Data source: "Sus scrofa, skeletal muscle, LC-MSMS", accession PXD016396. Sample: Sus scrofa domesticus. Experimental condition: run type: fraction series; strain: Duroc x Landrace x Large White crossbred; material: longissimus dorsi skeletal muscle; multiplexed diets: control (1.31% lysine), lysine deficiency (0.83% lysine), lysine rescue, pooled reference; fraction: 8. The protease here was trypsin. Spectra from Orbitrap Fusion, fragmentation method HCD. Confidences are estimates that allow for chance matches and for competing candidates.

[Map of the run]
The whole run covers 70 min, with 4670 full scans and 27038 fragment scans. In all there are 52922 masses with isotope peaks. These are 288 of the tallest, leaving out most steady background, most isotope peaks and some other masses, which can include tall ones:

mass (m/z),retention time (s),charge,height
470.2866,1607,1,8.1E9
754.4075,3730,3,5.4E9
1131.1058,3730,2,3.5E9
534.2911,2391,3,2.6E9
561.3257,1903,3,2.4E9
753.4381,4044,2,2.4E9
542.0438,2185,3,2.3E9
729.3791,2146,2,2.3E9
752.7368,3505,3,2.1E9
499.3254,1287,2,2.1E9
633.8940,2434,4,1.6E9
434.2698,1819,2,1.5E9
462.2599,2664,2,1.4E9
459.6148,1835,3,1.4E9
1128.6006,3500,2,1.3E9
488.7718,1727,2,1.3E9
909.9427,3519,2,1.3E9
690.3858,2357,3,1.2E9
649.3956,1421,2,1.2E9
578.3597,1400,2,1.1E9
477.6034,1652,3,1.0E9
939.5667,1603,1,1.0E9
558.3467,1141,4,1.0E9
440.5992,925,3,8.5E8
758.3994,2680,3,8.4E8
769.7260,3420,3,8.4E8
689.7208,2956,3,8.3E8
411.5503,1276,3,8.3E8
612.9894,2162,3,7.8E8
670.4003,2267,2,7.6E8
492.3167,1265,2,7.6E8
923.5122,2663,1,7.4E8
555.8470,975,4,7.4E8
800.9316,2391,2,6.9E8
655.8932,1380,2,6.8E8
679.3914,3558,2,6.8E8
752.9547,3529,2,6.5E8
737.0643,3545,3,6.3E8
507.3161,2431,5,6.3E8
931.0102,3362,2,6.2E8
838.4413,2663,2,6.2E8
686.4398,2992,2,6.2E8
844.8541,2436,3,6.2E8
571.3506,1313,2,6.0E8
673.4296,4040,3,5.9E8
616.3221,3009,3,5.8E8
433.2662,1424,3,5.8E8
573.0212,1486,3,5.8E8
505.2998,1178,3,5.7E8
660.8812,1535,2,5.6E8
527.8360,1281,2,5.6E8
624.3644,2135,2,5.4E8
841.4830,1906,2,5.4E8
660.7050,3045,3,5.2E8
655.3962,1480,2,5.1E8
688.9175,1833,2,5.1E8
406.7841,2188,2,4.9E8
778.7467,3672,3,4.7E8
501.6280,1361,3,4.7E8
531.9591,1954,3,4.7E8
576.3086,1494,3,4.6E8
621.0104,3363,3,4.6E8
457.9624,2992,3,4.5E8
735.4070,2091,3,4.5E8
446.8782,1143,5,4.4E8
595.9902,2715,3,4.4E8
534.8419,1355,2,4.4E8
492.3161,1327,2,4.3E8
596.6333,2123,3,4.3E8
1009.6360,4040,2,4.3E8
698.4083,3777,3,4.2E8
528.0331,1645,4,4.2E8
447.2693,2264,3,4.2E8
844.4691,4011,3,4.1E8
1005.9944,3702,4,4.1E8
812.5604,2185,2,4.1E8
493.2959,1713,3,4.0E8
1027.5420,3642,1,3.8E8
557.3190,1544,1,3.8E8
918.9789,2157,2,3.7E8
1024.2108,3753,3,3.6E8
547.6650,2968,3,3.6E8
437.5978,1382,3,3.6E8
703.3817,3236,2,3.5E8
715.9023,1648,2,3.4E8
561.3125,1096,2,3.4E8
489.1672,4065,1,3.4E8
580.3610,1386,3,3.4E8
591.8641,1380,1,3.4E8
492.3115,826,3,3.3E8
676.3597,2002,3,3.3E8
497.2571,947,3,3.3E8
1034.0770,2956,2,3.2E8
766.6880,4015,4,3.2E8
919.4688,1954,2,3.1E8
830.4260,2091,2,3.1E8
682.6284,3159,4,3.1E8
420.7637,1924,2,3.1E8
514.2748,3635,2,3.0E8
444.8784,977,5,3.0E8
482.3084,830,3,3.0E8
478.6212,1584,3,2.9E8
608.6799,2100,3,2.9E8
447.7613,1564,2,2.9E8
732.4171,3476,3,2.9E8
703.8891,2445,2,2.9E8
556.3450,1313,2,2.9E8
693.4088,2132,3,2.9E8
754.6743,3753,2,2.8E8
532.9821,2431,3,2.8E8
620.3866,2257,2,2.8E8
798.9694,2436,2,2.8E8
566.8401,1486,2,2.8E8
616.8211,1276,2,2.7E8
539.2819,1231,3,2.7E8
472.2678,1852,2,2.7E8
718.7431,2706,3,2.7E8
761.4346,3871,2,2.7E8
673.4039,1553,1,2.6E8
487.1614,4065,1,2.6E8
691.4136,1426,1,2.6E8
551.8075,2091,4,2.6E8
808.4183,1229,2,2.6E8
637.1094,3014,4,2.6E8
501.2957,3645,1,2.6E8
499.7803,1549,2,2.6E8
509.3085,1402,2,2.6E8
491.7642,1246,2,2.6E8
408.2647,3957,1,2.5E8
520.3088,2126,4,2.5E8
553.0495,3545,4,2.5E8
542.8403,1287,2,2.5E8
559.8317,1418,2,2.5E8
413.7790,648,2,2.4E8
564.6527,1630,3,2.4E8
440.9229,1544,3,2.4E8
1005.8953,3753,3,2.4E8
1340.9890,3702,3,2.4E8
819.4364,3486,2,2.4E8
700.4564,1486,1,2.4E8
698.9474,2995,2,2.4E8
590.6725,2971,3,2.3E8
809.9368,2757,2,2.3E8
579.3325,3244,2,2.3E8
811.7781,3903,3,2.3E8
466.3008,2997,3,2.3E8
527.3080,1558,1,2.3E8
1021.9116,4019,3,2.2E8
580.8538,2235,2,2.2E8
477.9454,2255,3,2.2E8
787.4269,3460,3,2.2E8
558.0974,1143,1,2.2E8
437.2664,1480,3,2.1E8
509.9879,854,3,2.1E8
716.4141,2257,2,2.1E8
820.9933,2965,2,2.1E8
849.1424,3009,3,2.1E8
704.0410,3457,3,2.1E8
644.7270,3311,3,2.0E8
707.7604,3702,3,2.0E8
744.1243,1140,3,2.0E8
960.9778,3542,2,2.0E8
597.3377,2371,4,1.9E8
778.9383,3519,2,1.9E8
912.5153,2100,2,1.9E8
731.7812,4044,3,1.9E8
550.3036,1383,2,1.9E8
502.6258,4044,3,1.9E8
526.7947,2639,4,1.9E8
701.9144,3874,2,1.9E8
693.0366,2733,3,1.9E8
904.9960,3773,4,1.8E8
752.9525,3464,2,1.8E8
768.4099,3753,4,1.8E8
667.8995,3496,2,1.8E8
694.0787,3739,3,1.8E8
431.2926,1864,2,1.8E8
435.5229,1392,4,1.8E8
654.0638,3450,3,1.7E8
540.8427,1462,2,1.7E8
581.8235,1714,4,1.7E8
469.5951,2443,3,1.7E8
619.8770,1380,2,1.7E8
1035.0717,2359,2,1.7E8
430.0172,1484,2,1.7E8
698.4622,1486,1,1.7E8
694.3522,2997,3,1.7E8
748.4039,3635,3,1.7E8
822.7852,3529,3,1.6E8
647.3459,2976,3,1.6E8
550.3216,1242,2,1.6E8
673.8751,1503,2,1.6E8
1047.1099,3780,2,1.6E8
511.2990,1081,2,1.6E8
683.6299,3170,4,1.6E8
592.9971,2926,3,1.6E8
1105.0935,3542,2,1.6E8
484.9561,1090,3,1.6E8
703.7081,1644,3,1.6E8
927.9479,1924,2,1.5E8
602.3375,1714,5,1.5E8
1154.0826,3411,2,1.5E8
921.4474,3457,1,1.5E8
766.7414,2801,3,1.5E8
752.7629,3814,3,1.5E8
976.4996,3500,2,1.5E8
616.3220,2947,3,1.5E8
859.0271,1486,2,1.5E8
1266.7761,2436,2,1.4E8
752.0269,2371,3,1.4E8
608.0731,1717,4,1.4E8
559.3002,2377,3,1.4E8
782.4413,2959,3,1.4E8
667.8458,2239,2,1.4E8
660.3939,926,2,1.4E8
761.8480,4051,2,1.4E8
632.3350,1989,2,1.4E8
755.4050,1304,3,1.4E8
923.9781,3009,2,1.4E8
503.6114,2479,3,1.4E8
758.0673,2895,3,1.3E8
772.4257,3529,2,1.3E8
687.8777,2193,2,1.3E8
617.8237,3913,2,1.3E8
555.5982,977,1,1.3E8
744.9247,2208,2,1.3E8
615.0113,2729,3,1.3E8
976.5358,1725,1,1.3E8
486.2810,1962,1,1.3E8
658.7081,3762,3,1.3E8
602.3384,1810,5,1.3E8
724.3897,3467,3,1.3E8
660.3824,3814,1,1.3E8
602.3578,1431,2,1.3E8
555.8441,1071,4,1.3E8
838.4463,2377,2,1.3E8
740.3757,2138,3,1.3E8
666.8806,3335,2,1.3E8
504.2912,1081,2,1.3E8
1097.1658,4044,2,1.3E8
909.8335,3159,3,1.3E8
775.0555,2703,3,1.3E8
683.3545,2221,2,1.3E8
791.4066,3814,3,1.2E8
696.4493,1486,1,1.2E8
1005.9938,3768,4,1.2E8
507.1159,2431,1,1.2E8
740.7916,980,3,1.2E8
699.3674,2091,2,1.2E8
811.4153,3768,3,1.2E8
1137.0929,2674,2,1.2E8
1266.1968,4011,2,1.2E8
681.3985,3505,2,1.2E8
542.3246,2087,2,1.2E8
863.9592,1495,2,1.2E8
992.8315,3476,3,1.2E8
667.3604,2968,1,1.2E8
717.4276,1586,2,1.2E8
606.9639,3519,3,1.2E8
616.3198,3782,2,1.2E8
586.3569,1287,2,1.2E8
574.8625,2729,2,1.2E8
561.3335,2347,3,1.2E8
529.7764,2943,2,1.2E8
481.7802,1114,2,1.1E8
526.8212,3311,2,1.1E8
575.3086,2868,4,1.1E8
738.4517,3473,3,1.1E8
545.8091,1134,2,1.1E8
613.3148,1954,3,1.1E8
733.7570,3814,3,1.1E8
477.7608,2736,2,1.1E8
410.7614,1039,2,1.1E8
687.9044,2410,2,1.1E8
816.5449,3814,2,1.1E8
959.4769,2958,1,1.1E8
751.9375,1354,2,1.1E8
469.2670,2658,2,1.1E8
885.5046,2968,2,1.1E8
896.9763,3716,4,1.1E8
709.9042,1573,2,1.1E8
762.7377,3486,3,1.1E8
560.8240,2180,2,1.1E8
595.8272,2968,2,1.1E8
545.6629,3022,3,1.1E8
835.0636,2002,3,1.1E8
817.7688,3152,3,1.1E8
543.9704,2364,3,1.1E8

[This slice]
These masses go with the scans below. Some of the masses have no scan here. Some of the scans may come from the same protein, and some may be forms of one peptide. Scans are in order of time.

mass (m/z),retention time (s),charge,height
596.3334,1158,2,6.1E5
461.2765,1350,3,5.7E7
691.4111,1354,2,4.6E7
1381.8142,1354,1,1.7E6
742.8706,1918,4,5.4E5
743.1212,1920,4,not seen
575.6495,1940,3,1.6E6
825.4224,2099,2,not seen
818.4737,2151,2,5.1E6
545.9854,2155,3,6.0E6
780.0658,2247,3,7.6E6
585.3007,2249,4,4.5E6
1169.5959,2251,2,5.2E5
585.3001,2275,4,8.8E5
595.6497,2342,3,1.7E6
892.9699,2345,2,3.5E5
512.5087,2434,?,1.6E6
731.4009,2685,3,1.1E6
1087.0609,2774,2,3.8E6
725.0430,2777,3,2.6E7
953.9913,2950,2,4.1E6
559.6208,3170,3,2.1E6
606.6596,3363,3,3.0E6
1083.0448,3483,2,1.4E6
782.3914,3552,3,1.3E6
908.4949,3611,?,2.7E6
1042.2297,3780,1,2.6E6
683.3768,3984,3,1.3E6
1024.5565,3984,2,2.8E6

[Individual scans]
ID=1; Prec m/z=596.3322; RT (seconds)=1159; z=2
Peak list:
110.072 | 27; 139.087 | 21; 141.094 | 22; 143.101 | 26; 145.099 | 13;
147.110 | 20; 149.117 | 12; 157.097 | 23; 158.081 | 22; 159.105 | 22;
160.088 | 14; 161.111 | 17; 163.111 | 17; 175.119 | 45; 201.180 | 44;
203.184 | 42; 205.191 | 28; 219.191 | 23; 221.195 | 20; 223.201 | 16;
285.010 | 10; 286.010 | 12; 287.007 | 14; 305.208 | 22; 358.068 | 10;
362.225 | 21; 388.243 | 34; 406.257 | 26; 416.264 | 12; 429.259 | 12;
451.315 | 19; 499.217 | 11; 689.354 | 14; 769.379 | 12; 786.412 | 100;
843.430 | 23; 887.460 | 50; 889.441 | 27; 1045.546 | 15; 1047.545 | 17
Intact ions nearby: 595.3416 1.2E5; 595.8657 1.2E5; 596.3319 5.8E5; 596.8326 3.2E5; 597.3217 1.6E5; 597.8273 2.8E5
Peptide call: [+304.2054]-TPGSEQIR 0.95
Peaks accounted for: {"y1 +R": 175.119, "y3 +QI": 416.264, "y6 +GSE": 689.354, "y7 +P": 786.412, "b1 +[+304.2054]-T": 406.257, "y7-NH3": 769.379, "internal PGSEQ": 499.217}

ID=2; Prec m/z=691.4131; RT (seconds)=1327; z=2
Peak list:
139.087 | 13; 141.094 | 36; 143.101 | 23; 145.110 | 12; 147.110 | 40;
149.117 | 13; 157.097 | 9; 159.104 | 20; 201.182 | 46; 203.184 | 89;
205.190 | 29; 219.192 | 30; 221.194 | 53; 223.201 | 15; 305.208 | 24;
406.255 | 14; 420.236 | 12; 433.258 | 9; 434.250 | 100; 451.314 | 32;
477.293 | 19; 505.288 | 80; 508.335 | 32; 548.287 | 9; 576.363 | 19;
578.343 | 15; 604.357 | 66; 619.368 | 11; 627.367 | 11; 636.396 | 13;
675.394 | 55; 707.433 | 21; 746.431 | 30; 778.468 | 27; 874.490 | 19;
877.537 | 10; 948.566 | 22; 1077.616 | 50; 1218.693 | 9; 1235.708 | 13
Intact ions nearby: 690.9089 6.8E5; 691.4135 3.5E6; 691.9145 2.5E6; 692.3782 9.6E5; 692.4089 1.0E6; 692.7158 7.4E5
Peptide call: [+304.2054]-EAVAAQGK[+304.2054] 0.99
Peaks accounted for: {"y1 +K[+304.2054]": 451.314, "y2 +G": 508.335, "y3 +Q": 636.396, "y4 +A": 707.433, "y5 +A": 778.468, "y6 +V": 877.537, "y7 +A": 948.566, "b1 +[+304.2054]-E": 434.250, "b2 +A": 505.288, "b3 +V": 604.357, "b4 +A": 675.394, "b5 +A": 746.431, "b6 +Q": 874.490, "y3-NH3": 619.368, "a1": 406.255, "a2": 477.293, "a3": 576.363}

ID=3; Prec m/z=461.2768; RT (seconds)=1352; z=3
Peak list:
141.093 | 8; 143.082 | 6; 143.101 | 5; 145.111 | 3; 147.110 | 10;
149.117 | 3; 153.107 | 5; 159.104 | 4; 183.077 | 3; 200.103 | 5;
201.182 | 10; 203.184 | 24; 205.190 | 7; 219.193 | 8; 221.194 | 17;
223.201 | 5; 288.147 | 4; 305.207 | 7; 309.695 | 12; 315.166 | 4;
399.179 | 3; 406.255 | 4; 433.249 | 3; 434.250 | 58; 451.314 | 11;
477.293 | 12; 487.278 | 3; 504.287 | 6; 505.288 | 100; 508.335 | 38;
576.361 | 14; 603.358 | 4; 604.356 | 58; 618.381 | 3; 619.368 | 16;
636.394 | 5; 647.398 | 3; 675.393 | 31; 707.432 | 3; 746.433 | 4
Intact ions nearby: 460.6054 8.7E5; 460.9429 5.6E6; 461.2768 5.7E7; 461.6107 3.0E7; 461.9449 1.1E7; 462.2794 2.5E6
Same neutral mass as scan 2, in a different charge state and at about the same time. Recurring here: that scan's b2, b3, b4, b5, y1, y2, y3 and y4.
Peptide call: [+304.2054]-EAVAAQGK[+304.2054] 0.99
Peaks accounted for: {"y1 +K[+304.2054]": 451.314, "y2 +G": 508.335, "y3 +Q": 636.394, "y4 +A": 707.432, "b1 +[+304.2054]-E": 434.250, "b2 +A": 505.288, "b3 +V": 604.356, "b4 +A": 675.393, "b5 +A": 746.433, "y3-H2O": 618.381, "y3-NH3": 619.368, "b2-H2O": 487.278, "a1": 406.255, "a2": 477.293, "a3": 576.361, "a4": 647.398, "internal AA": 143.082, "internal AQ": 200.103}

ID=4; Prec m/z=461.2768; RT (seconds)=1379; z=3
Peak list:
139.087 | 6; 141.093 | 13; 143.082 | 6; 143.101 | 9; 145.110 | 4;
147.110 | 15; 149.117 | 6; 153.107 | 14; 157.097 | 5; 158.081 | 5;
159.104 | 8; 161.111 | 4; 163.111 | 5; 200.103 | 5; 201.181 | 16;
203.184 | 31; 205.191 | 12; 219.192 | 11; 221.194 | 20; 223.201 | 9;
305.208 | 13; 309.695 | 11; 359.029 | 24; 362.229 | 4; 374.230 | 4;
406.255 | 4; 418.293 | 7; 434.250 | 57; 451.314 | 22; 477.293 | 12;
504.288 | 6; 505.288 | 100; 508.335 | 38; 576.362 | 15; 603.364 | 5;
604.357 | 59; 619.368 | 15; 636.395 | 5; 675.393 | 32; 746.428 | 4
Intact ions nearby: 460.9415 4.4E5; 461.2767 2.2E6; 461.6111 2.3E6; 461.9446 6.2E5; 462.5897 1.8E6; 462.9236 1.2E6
The same precursor as scan 3 and at about the same time. Shared peaks include scan 3's b1, b2, b3, b4, b5, y1, y2 and y3.
Peptide call: [+304.2054]-EAVAAQGK[+304.2054] 0.99
Peaks accounted for: {"y1 +K[+304.2054]": 451.314, "y2 +G": 508.335, "y3 +Q": 636.395, "b1 +[+304.2054]-E": 434.250, "b2 +A": 505.288, "b3 +V": 604.357, "b4 +A": 675.393, "b5 +A": 746.428, "y3-NH3": 619.368, "a1": 406.255, "a2": 477.293, "a3": 576.362, "internal AA": 143.082, "internal AQ": 200.103, "cleaved tag": 305.208}

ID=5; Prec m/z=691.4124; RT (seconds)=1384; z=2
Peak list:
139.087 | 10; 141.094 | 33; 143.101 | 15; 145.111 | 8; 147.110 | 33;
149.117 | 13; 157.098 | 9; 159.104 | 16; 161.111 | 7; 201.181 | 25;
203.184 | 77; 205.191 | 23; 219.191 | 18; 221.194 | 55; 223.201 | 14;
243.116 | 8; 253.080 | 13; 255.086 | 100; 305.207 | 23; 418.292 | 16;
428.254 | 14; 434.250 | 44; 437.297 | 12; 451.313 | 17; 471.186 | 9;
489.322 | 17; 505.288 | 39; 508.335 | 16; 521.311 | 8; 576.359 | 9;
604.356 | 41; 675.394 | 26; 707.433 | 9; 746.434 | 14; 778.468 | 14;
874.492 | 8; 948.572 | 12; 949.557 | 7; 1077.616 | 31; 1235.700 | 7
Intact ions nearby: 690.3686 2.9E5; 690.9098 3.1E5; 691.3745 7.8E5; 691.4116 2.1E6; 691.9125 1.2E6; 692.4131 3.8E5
Same precursor as scan 2. The peaks in common include scan 2's b4, b5, b6, y1, y2, y4, y5 and y7.
Peptide call: [+304.2054]-EAVAAQGK[+304.2054] 0.99
Peaks accounted for: {"y1 +K[+304.2054]": 451.313, "y2 +G": 508.335, "y4 +AQ": 707.433, "y5 +A": 778.468, "y7 +AV": 948.572, "b1 +[+304.2054]-E": 434.250, "b2 +A": 505.288, "b3 +V": 604.356, "b4 +A": 675.394, "b5 +A": 746.434, "b6 +Q": 874.492, "a3": 576.359}

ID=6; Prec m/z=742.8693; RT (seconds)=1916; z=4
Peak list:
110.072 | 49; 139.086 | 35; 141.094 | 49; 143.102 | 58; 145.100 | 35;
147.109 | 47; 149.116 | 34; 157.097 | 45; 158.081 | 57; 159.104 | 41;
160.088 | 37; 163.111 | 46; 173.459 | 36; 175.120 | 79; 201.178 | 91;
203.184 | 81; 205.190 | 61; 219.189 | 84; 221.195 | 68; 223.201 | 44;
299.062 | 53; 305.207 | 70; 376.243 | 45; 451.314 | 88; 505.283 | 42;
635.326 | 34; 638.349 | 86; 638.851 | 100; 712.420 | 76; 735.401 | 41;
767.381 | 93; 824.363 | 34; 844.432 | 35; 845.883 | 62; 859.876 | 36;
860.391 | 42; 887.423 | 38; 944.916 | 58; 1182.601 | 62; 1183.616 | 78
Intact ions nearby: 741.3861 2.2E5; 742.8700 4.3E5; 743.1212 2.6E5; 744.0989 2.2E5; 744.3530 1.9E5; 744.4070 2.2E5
Peptide call: [+304.2054]-AEFDPGQDTYQHPPK[+304.2054]DSSGQR 0.80 or something else 0.20
Peaks accounted for: {"y1 +R": 175.120, "y9++": 638.349, "b1 +[+304.2054]-A": 376.243, "b2 +E": 505.283, "b4 +FD": 767.381, "Imm-H": 110.072, "y9++ M+1": 638.851}

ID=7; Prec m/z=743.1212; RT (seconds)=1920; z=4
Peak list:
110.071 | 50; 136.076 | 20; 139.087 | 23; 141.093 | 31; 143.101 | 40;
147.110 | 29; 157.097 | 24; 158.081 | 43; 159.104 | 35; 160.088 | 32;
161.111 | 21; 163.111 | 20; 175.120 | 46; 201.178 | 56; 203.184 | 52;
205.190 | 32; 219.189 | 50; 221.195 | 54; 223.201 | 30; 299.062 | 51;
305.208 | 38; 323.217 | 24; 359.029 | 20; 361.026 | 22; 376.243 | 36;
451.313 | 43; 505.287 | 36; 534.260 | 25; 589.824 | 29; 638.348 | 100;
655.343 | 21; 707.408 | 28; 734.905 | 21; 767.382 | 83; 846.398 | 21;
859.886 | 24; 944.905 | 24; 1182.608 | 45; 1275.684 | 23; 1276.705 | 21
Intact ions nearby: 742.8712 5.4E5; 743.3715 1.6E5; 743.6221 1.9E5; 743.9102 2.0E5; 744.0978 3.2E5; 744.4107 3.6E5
Peptide call: [+304.2054]-AEFDPGQDTYQHPPK[+304.2054]DSSGQR with an M+1 precursor 0.90
Peaks accounted for: {"y1 +R": 175.120, "y5": 534.260, "y8++ +PK[+304.2054]D": 589.824, "y9 +P": 1275.684, "y9++": 638.348, "b1 +[+304.2054]-A": 376.243, "b2 +E": 505.287, "b4 +FD": 767.382, "Imm-H": 110.071, "Imm-Y": 136.076}

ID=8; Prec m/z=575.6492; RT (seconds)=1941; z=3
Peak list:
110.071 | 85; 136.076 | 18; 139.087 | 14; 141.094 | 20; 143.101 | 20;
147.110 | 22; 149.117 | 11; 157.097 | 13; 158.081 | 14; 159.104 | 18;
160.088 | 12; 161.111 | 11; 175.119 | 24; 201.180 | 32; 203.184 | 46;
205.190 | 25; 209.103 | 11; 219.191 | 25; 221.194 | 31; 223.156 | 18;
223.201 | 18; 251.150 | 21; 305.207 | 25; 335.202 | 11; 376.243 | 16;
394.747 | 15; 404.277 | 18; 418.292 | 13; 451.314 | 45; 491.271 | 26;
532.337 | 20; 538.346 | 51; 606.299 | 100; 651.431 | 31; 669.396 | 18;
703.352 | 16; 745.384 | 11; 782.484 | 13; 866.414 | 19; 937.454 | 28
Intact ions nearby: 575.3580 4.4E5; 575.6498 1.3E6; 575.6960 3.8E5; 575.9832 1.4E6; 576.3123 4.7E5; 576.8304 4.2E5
Peptide call: [+304.2054]-ADDPYAHLSK[+304.2054] 0.99
Peaks accounted for: {"y1 +K[+304.2054]": 451.314, "y2 +S": 538.346, "y3 +L": 651.431, "y4++ +H": 394.747, "b1 +[+304.2054]-A": 376.243, "b2 +D": 491.271, "b3 +D": 606.299, "b4 +P": 703.352, "b5 +Y": 866.414, "b6 +A": 937.454, "internal AH": 209.103, "internal HL": 251.150, "Imm-H": 110.071, "Imm-Y": 136.076}

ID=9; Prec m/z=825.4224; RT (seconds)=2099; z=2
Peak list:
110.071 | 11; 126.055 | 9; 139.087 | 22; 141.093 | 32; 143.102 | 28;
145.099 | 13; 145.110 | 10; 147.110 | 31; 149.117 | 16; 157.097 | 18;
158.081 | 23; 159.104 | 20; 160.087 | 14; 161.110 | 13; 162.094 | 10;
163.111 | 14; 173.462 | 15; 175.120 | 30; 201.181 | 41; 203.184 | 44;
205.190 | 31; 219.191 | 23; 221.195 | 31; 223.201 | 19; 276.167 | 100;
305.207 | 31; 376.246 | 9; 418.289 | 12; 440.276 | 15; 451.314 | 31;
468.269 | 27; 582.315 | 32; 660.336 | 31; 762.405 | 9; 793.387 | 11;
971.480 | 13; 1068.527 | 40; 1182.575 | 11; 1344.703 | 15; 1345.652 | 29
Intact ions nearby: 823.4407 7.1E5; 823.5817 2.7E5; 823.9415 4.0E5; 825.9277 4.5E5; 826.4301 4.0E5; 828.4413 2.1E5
Peptide call: [+304.2054]-YNPPVDATPDTR 0.99
Peaks accounted for: {"y1 +R": 175.120, "y2 +T": 276.167, "y6": 660.336, "y9 +PVD": 971.480, "y10 +P": 1068.527, "y11 +N": 1182.575, "b1 +[+304.2054]-Y": 468.269, "b2 +N": 582.315, "a1": 440.276}

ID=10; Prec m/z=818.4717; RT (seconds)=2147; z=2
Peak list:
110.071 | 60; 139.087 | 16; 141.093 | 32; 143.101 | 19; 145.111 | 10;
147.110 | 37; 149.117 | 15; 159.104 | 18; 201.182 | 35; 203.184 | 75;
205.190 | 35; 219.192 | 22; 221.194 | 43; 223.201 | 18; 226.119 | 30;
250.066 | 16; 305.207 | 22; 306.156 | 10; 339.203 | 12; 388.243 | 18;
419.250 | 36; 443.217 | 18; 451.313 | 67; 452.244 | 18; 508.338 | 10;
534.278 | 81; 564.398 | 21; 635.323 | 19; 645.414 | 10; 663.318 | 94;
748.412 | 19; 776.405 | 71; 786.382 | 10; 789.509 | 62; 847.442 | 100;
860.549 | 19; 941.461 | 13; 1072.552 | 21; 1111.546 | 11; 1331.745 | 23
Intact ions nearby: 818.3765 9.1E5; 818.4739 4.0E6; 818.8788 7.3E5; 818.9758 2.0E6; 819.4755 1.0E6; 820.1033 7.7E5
Peptide call: [+304.2054]-NDEIAPQIK[+304.2054] 0.99
Peaks accounted for: {"y1 +K[+304.2054]": 451.313, "y2 +I": 564.398, "y4 +PQ": 789.509, "y5 +A": 860.549, "b1 +[+304.2054]-N": 419.250, "b2 +D": 534.278, "b3 +E": 663.318, "b4 +I": 776.405, "b5 +A": 847.442, "b7 +PQ": 1072.552, "a3": 635.323, "a4": 748.412, "internal PQ": 226.119, "internal PQI": 339.203}

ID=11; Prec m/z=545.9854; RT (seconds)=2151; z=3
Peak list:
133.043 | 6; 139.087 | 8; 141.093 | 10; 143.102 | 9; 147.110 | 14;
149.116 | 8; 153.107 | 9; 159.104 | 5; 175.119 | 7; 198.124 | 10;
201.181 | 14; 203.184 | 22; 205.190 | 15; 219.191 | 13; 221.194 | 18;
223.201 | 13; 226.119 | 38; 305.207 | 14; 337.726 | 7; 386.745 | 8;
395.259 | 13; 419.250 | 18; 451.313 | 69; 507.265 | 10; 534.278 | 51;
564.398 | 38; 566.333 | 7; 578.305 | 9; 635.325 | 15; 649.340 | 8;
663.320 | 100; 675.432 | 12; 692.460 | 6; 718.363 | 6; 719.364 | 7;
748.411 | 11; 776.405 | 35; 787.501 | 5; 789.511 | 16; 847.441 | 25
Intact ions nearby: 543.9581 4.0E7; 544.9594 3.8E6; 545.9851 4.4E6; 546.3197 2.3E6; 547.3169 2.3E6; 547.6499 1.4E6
Same neutral mass as scan 10, at another charge and at about the same time. The peaks in common include that scan's b1, b2, b3, b4, b5, y1, y2 and y4.
Peptide call: [+304.2054]-NDEIAPQIK[+304.2054] 0.99
Peaks accounted for: {"y1 +K[+304.2054]": 451.313, "y2 +I": 564.398, "y3 +Q": 692.460, "y4 +P": 789.511, "y4++": 395.259, "b1 +[+304.2054]-N": 419.250, "b2 +D": 534.278, "b3 +E": 663.320, "b4 +I": 776.405, "b5 +A": 847.441, "y3-NH3": 675.432, "y4-NH3++": 386.745, "a3": 635.325, "a4": 748.411, "internal PQ-CO": 198.124, "internal PQ": 226.119}

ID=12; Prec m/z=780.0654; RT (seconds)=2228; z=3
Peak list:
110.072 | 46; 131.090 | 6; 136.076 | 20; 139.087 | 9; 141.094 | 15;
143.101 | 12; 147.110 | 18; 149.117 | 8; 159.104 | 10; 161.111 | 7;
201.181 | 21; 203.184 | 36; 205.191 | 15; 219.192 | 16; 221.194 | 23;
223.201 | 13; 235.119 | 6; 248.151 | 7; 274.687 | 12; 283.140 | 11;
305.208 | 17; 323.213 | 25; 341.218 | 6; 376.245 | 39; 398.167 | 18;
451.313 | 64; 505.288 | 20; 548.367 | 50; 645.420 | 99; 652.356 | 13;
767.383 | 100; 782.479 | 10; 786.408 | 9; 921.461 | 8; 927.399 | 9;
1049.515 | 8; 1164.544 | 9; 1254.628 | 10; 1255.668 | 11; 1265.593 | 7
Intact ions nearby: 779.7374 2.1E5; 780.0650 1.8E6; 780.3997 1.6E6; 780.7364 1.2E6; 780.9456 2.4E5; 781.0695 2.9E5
Peptide call: [+304.2054]-AEFDPGQDTYQHPPK[+304.2054] 0.99
Peaks accounted for: {"y1 +K[+304.2054]": 451.313, "y2 +P": 548.367, "y2++": 274.687, "y3 +P": 645.420, "y3++": 323.213, "y4 +H": 782.479, "y11++": 786.408, "b1 +[+304.2054]-A": 376.245, "b2 +E": 505.288, "b3 +F": 652.356, "b4 +D": 767.383, "b6 +PG": 921.461, "b7 +Q": 1049.515, "b8 +D": 1164.544, "b9 +T": 1265.593, "internal HP": 235.119, "internal PGQ": 283.140, "internal DPGQ": 398.167, "Imm-H": 110.072, "Imm-Y": 136.076}

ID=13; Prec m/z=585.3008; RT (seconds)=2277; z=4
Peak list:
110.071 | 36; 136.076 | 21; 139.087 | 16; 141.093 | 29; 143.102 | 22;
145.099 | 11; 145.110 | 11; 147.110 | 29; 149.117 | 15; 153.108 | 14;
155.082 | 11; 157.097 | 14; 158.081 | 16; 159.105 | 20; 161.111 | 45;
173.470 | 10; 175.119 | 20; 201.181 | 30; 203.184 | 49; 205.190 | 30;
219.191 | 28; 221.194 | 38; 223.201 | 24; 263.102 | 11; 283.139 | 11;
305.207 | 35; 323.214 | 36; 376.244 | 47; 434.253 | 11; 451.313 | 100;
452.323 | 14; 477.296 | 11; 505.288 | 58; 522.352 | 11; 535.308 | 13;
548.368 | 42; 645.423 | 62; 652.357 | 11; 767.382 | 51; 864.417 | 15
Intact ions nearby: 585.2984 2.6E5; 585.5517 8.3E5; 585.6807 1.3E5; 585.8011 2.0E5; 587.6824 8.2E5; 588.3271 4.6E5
The same neutral mass as scan 12, in a different charge state. Recurring here: scan 12's b1, b2, b3, b4, y1, y2, y3 and y3++.
Peptide call: [+304.2054]-AEFDPGQDTYQHPPK[+304.2054] 0.99
Peaks accounted for: {"y1 +K[+304.2054]": 451.313, "y2 +P": 548.368, "y3 +P": 645.423, "y3++": 323.214, "b1 +[+304.2054]-A": 376.244, "b2 +E": 505.288, "b3 +F": 652.357, "b4 +D": 767.382, "a2": 477.296, "internal PG": 155.082, "internal FD": 263.102, "internal PGQ": 283.139, "Imm-H": 110.071, "Imm-Y": 136.076}

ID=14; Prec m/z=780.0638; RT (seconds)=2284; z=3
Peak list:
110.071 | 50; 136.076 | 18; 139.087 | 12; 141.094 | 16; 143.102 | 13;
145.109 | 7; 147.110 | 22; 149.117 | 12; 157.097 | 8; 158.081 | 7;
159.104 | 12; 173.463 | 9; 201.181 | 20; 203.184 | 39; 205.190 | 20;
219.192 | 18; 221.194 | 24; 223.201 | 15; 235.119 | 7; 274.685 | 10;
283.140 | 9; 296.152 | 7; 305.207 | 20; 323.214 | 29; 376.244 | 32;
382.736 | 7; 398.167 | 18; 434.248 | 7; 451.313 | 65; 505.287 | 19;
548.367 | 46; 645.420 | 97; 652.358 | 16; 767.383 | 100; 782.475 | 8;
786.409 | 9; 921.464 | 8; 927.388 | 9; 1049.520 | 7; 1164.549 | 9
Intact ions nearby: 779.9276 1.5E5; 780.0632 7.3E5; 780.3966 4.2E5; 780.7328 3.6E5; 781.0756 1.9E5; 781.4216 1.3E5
The same neutral mass as scan 13, in a different charge state and at about the same time. The peaks in common include scan 13's b1, b2, b3, b4, y1, y2, y3 and y3++.
Peptide call: [+304.2054]-AEFDPGQDTYQHPPK[+304.2054] 0.99
Peaks accounted for: {"y1 +K[+304.2054]": 451.313, "y2 +P": 548.367, "y2++": 274.685, "y3 +P": 645.420, "y3++": 323.214, "y4 +H": 782.475, "y11++": 786.409, "b1 +[+304.2054]-A": 376.244, "b2 +E": 505.287, "b3 +F": 652.358, "b4 +D": 767.383, "b6 +PG": 921.464, "b7 +Q": 1049.520, "b8 +D": 1164.549, "internal HP": 235.119, "internal PGQ": 283.140, "internal DPGQ": 398.167, "Imm-H": 110.071, "Imm-Y": 136.076}

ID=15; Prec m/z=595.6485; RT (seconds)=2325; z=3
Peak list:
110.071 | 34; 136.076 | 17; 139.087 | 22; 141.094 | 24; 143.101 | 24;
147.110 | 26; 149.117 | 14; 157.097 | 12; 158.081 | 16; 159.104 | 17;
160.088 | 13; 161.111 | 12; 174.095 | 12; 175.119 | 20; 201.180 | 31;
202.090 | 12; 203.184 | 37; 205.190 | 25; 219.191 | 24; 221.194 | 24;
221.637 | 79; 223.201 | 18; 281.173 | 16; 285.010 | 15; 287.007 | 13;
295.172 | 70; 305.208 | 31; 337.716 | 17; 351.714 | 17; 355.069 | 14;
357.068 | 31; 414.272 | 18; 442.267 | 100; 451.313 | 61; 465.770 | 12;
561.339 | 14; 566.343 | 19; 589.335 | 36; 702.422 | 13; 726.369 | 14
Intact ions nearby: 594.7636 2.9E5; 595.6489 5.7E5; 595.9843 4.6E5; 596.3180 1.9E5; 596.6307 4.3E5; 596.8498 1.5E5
Peptide call: [+304.2054]-HFILDEC[+57.0215]DK[+304.2054] 0.99
Peaks accounted for: {"y1 +K[+304.2054]": 451.313, "y2 +D": 566.343, "y3 +C[+57.0215]": 726.369, "b1 +[+304.2054]-H": 442.267, "b1++": 221.637, "b2 +F": 589.335, "b2++": 295.172, "b3 +I": 702.422, "b3++": 351.714, "b5++ +LD": 465.770, "a1": 414.272, "a2": 561.339, "Imm-H": 110.071}

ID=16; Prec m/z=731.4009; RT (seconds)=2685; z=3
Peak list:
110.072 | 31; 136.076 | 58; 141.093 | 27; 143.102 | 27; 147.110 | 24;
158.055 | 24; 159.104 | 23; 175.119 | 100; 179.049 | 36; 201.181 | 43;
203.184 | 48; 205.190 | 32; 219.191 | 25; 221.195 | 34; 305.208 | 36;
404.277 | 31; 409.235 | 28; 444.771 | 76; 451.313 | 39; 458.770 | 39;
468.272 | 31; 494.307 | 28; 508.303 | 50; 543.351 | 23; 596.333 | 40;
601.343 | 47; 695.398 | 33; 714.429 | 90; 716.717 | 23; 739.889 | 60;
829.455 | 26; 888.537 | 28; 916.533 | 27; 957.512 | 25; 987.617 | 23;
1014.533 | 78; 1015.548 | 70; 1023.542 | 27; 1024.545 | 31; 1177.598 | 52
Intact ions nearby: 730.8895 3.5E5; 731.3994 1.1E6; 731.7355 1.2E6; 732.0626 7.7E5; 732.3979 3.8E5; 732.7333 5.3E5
Peptide call: [+304.2054]-VRPC[+57.0215]VVYGGADIGQQIR 0.99
Peaks accounted for: {"y1 +R": 175.119, "y5": 601.343, "y6 +I": 714.429, "y7 +D": 829.455, "y9 +GA": 957.512, "y10 +G": 1014.533, "y11 +Y": 1177.598, "b1 +[+304.2054]-V": 404.277, "b4++ +RPC[+57.0215]": 409.235, "b5 +V": 916.533, "b5++": 458.770, "b6++ +V": 508.303, "b11++": 739.889, "b2-NH3": 543.351, "a5": 888.537, "Imm-Y": 136.076}

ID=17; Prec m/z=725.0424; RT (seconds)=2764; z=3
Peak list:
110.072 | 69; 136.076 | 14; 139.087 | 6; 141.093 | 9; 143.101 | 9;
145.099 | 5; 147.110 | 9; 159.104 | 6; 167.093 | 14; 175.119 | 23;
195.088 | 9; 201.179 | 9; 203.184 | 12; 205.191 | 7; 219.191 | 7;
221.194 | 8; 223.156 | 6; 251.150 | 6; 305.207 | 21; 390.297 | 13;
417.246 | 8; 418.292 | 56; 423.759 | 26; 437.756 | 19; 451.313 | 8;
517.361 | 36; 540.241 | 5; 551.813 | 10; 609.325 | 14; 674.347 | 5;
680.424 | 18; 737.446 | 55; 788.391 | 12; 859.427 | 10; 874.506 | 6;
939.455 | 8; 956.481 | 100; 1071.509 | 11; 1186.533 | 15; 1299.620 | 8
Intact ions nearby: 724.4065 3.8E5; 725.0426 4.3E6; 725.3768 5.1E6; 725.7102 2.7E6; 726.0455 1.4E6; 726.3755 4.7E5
Peptide call: [+304.2054]-IVYGHLDDPANQEIER 0.99
Peaks accounted for: {"y1 +R": 175.119, "y3 +IE": 417.246, "y5 +QE": 674.347, "y6 +N": 788.391, "y7 +A": 859.427, "y8 +P": 956.481, "y9 +D": 1071.509, "y10 +D": 1186.533, "y11 +L": 1299.620, "b1 +[+304.2054]-I": 418.292, "b2 +V": 517.361, "b3 +Y": 680.424, "b4 +G": 737.446, "b5 +H": 874.506, "b5++": 437.756, "b7++ +LD": 551.813, "b8++ +D": 609.325, "y8-NH3": 939.455, "a1": 390.297, "internal GH-CO": 167.093, "internal GH": 195.088, "internal HL-CO": 223.156, "internal HL": 251.150, "internal PANQE": 540.241, "Imm-H": 110.072, "Imm-Y": 136.076}

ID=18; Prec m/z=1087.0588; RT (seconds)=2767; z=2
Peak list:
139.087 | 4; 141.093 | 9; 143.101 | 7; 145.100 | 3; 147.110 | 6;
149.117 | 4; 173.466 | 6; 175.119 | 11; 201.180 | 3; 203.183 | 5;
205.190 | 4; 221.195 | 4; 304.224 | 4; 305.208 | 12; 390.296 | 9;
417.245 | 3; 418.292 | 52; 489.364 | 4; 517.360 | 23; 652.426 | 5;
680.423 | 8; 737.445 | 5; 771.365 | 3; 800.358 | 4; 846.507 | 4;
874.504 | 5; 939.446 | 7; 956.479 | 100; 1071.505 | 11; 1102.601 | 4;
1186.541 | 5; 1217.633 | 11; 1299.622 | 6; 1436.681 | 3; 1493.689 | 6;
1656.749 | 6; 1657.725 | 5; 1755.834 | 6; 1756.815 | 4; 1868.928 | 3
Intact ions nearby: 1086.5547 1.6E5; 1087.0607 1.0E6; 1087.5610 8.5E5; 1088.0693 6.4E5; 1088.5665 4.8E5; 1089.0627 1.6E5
The same neutral mass as scan 17, in a different charge state and at about the same time. Recurring here: scan 17's b4, b5, y1, y3, y8, y9, y10 and y11.
Peptide call: [+304.2054]-IVYGHLDDPANQEIER 0.99
Peaks accounted for: {"y1 +R": 175.119, "y3 +IE": 417.245, "y8": 956.479, "y9 +D": 1071.505, "y10 +D": 1186.541, "y11 +L": 1299.622, "y12 +H": 1436.681, "y13 +G": 1493.689, "y14 +Y": 1656.749, "y15 +V": 1755.834, "b1 +[+304.2054]-I": 418.292, "b2 +V": 517.360, "b3 +Y": 680.423, "b4 +G": 737.445, "b5 +H": 874.504, "b7 +LD": 1102.601, "b8 +D": 1217.633, "y6-NH3": 771.365, "y8-NH3": 939.446, "a1": 390.296, "a2": 489.364, "a3": 652.426, "a5": 846.507, "cleaved tag": 305.208}

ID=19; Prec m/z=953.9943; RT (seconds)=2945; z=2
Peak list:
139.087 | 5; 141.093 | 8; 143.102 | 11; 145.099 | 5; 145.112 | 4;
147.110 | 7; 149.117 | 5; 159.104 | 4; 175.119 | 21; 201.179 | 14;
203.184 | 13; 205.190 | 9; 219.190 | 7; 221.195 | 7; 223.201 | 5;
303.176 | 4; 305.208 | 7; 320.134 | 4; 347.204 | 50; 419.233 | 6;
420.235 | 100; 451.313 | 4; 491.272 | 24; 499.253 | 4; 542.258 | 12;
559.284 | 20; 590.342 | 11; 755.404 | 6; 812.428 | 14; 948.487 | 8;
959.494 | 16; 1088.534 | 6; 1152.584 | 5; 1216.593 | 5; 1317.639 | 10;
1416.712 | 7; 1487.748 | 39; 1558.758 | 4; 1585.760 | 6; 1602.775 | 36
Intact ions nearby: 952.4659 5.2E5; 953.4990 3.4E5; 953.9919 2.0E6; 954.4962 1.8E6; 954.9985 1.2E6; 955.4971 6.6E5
Peptide call: [+304.2054]-N[+0.9840]AVTQEFGPVPDTAR 0.99
Peaks accounted for: {"y1 +R": 175.119, "y3 +TA": 347.204, "y5 +PD": 559.284, "y7 +PV": 755.404, "y8 +G": 812.428, "y9 +F": 959.494, "y10 +E": 1088.534, "y11 +Q": 1216.593, "y12 +T": 1317.639, "y13 +V": 1416.712, "y14 +A": 1487.748, "b1 +[+304.2054]-N[+0.9840]": 420.235, "b2 +A": 491.272, "b3 +V": 590.342, "b6 +TQE": 948.487, "b8 +FG": 1152.584, "y5-NH3": 542.258}

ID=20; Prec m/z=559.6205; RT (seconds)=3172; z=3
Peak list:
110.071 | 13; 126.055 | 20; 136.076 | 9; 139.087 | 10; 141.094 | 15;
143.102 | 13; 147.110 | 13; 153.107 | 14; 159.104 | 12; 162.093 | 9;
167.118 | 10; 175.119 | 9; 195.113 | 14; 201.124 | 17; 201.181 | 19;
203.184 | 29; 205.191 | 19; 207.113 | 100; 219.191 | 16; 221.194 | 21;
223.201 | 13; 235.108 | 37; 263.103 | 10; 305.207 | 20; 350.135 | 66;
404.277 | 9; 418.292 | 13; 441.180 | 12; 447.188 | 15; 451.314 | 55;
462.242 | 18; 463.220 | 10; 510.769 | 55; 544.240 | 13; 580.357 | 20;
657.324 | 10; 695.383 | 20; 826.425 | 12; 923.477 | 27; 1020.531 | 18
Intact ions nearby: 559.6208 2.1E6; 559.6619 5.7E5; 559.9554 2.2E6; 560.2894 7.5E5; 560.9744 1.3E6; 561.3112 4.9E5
Peptide call: SFDIPPPPMDEK[+304.2054] 0.99
Peaks accounted for: {"y1 +K[+304.2054]": 451.314, "y2 +E": 580.357, "y3 +D": 695.383, "y4 +M": 826.425, "y5 +P": 923.477, "y5++": 462.242, "y6 +P": 1020.531, "y6++": 510.769, "b2 +SF": 235.108, "b3 +D": 350.135, "b4 +I": 463.220, "b6 +PP": 657.324, "a2": 207.113, "internal PP-CO": 167.118, "internal PP": 195.113, "internal FD": 263.103, "internal PPMD": 441.180}

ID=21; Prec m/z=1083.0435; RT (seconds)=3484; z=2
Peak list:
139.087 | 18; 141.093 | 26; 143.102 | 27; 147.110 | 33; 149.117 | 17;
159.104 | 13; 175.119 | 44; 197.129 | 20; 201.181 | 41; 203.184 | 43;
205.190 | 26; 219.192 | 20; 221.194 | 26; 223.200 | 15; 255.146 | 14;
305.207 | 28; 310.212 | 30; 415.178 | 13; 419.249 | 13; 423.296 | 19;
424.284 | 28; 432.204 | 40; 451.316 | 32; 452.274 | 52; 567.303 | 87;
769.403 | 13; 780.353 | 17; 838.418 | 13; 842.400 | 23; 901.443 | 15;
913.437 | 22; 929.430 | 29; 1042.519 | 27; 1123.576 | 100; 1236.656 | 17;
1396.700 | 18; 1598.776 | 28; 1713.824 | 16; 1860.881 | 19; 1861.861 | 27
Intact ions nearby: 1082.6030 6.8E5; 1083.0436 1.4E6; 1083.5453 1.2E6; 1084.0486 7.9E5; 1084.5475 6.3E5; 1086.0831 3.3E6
Peptide call: [+304.2054]-FDTTC[+57.0215]LPLASTTQYSR 0.99
Peaks accounted for: {"y1 +R": 175.119, "y7": 842.400, "y8 +A": 913.437, "y10 +PL": 1123.576, "y11 +L": 1236.656, "y12 +C[+57.0215]": 1396.700, "y14 +TT": 1598.776, "y15 +D": 1713.824, "b2 +[+304.2054]-FD": 567.303, "b4 +TT": 769.403, "b5 +C[+57.0215]": 929.430, "b6 +L": 1042.519, "a1": 424.284, "a5": 901.443}

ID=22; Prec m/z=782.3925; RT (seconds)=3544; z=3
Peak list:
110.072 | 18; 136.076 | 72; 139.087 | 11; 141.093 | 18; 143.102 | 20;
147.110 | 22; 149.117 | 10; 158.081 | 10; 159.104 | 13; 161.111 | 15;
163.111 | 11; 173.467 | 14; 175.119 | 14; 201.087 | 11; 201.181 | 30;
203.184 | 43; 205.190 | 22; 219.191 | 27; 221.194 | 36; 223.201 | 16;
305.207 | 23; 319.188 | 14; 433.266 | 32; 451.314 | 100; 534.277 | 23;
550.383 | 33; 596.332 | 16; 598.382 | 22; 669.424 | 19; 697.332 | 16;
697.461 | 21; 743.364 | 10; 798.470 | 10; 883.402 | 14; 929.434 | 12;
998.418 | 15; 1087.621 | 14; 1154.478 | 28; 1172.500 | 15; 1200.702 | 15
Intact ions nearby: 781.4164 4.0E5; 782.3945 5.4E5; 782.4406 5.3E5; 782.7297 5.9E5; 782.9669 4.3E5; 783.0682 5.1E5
Peptide call: [+304.2054]-QYM[+15.9949]EGFNDELEAFK[+304.2054] 0.99
Peaks accounted for: {"y1 +K[+304.2054]": 451.314, "y2 +F": 598.382, "y3 +A": 669.424, "y4 +E": 798.470, "b1 +[+304.2054]-Q": 433.266, "b2 +Y": 596.332, "b3 +M[+15.9949]": 743.364, "b5 +EG": 929.434, "Imm-Y": 136.076}

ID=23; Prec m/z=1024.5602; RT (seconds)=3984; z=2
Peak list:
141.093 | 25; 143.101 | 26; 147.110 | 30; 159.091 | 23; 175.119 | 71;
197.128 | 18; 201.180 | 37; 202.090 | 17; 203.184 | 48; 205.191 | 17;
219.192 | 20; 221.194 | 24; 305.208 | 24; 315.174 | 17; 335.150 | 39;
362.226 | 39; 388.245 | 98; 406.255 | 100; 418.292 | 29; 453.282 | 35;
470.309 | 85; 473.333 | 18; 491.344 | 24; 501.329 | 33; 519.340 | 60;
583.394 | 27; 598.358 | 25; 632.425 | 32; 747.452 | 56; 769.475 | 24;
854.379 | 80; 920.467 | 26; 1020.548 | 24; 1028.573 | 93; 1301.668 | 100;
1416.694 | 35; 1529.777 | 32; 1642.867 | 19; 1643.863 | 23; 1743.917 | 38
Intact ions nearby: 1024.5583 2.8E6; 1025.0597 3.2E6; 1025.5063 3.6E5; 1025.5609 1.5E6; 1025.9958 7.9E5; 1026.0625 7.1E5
Peptide call: [+304.2054]-TILDGTDQMWLPVVR 0.99
Peaks accounted for: {"y1 +R": 175.119, "y4 +PVV": 470.309, "y5 +L": 583.394, "y6 +W": 769.475, "y8 +QM": 1028.573, "y11 +GTD": 1301.668, "y12 +D": 1416.694, "y13 +L": 1529.777, "y14 +I": 1642.867, "b1 +[+304.2054]-T": 406.255, "b2 +I": 519.340, "b3 +L": 632.425, "b4 +D": 747.452, "b7 +GTD": 1020.548, "y4-NH3": 453.282, "b2-H2O": 501.329, "a2": 491.344, "internal PV": 197.128, "Imm-W": 159.091, "y14 M+1": 1643.863}

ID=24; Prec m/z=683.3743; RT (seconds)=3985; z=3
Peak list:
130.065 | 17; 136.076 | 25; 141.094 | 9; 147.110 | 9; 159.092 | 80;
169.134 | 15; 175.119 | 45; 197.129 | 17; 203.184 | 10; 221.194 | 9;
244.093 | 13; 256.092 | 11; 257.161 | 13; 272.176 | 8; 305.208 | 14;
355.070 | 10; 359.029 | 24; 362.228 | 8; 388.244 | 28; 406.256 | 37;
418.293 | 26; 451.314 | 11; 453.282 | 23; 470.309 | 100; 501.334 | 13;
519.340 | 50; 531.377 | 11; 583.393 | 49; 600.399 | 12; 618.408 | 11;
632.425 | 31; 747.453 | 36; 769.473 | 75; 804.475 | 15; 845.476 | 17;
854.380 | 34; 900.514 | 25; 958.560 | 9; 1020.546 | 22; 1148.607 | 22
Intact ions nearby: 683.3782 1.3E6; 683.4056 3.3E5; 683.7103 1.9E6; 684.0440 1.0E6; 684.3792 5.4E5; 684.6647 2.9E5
The same neutral mass as scan 23, at another charge and at about the same time. Recurring here: scan 23's b2, b3, b4, b7, y1, y4, y5 and y6.
Peptide call: [+304.2054]-TILDGTDQMWLPVVR 0.99
Peaks accounted for: {"y1 +R": 175.119, "y4 +PVV": 470.309, "y5 +L": 583.393, "y6 +W": 769.473, "y7 +M": 900.514, "b1 +[+304.2054]-T": 406.256, "b2 +I": 519.340, "b3 +L": 632.425, "b4 +D": 747.453, "b5 +G": 804.475, "b7 +TD": 1020.546, "b8 +Q": 1148.607, "y2-NH3": 257.161, "y4-NH3": 453.282, "b2-H2O": 501.334, "internal PV-CO": 169.134, "internal PV": 197.129, "internal DQ": 244.093, "Imm-W": 159.092}

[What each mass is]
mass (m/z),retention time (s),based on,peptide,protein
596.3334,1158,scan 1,[+304.2054]-TPGSEQIR,ACO2
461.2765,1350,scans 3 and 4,[+304.2054]-EAVAAQGK[+304.2054],PGAM2
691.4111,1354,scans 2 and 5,[+304.2054]-EAVAAQGK[+304.2054],PGAM2
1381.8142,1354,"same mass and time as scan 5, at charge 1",[+304.2054]-EAVAAQGK[+304.2054],PGAM2
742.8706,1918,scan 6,[+304.2054]-AEFDPGQDTYQHPPK[+304.2054]DSSGQR (uncertain),"ACO2, if the peptide is right"
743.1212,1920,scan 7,[+304.2054]-AEFDPGQDTYQHPPK[+304.2054]DSSGQR with an M+1 precursor,ACO2
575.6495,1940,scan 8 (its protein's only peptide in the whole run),[+304.2054]-ADDPYAHLSK[+304.2054],ATP-binding cassette sub-family F member 1 (A0A8D1VXH6) (rests on one peptide)
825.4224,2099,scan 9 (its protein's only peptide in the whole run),[+304.2054]-YNPPVDATPDTR,DCAF11 (rests on one peptide)
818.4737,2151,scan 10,[+304.2054]-NDEIAPQIK[+304.2054],PGAM2
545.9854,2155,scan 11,[+304.2054]-NDEIAPQIK[+304.2054],PGAM2
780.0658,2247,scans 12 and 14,[+304.2054]-AEFDPGQDTYQHPPK[+304.2054],ACO2
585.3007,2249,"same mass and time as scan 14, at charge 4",[+304.2054]-AEFDPGQDTYQHPPK[+304.2054],ACO2
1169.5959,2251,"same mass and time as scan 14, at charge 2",[+304.2054]-AEFDPGQDTYQHPPK[+304.2054],ACO2
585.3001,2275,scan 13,[+304.2054]-AEFDPGQDTYQHPPK[+304.2054],ACO2
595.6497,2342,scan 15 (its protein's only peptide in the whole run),[+304.2054]-HFILDEC[+57.0215]DK[+304.2054],DDX39B (rests on one peptide)
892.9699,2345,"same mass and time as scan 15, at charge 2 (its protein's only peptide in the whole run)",[+304.2054]-HFILDEC[+57.0215]DK[+304.2054],DDX39B (rests on one peptide)
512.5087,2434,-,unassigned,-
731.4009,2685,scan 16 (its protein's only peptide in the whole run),[+304.2054]-VRPC[+57.0215]VVYGGADIGQQIR,RNA helicase (A0A287A1E6) (rests on one peptide)
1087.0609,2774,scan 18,[+304.2054]-IVYGHLDDPANQEIER,ACO2
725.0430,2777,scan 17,[+304.2054]-IVYGHLDDPANQEIER,ACO2
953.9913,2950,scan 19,[+304.2054]-N[+0.9840]AVTQEFGPVPDTAR,ACO2
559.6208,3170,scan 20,SFDIPPPPMDEK[+304.2054],PGAM2
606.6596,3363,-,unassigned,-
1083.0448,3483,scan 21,[+304.2054]-FDTTC[+57.0215]LPLASTTQYSR,Dysferlin (A0A8D0WS70)
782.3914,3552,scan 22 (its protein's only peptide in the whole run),[+304.2054]-QYM[+15.9949]EGFNDELEAFK[+304.2054],CDC37 (rests on one peptide)
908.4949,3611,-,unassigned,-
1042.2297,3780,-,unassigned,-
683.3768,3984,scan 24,[+304.2054]-TILDGTDQMWLPVVR,PGAM2
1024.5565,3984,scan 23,[+304.2054]-TILDGTDQMWLPVVR,PGAM2

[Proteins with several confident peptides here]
- Scans 1, 7, 12, 13, 14, 17, 18 and 19: 5 peptides of Aconitate hydratase, mitochondrial (ACO2, P16276). These scans cover residues 69-84, 417-424, 535-555 and 634-648 of its 781 residues. Scan 6 may belong here too.
- Scans 2, 3, 4, 5, 10, 11, 20, 23 and 24: 4 peptides of Phosphoglycerate mutase (PGAM2, B5KJG2). These scans cover residues 69-83, 118-129, 168-176 and 244-251 of its 253 residues.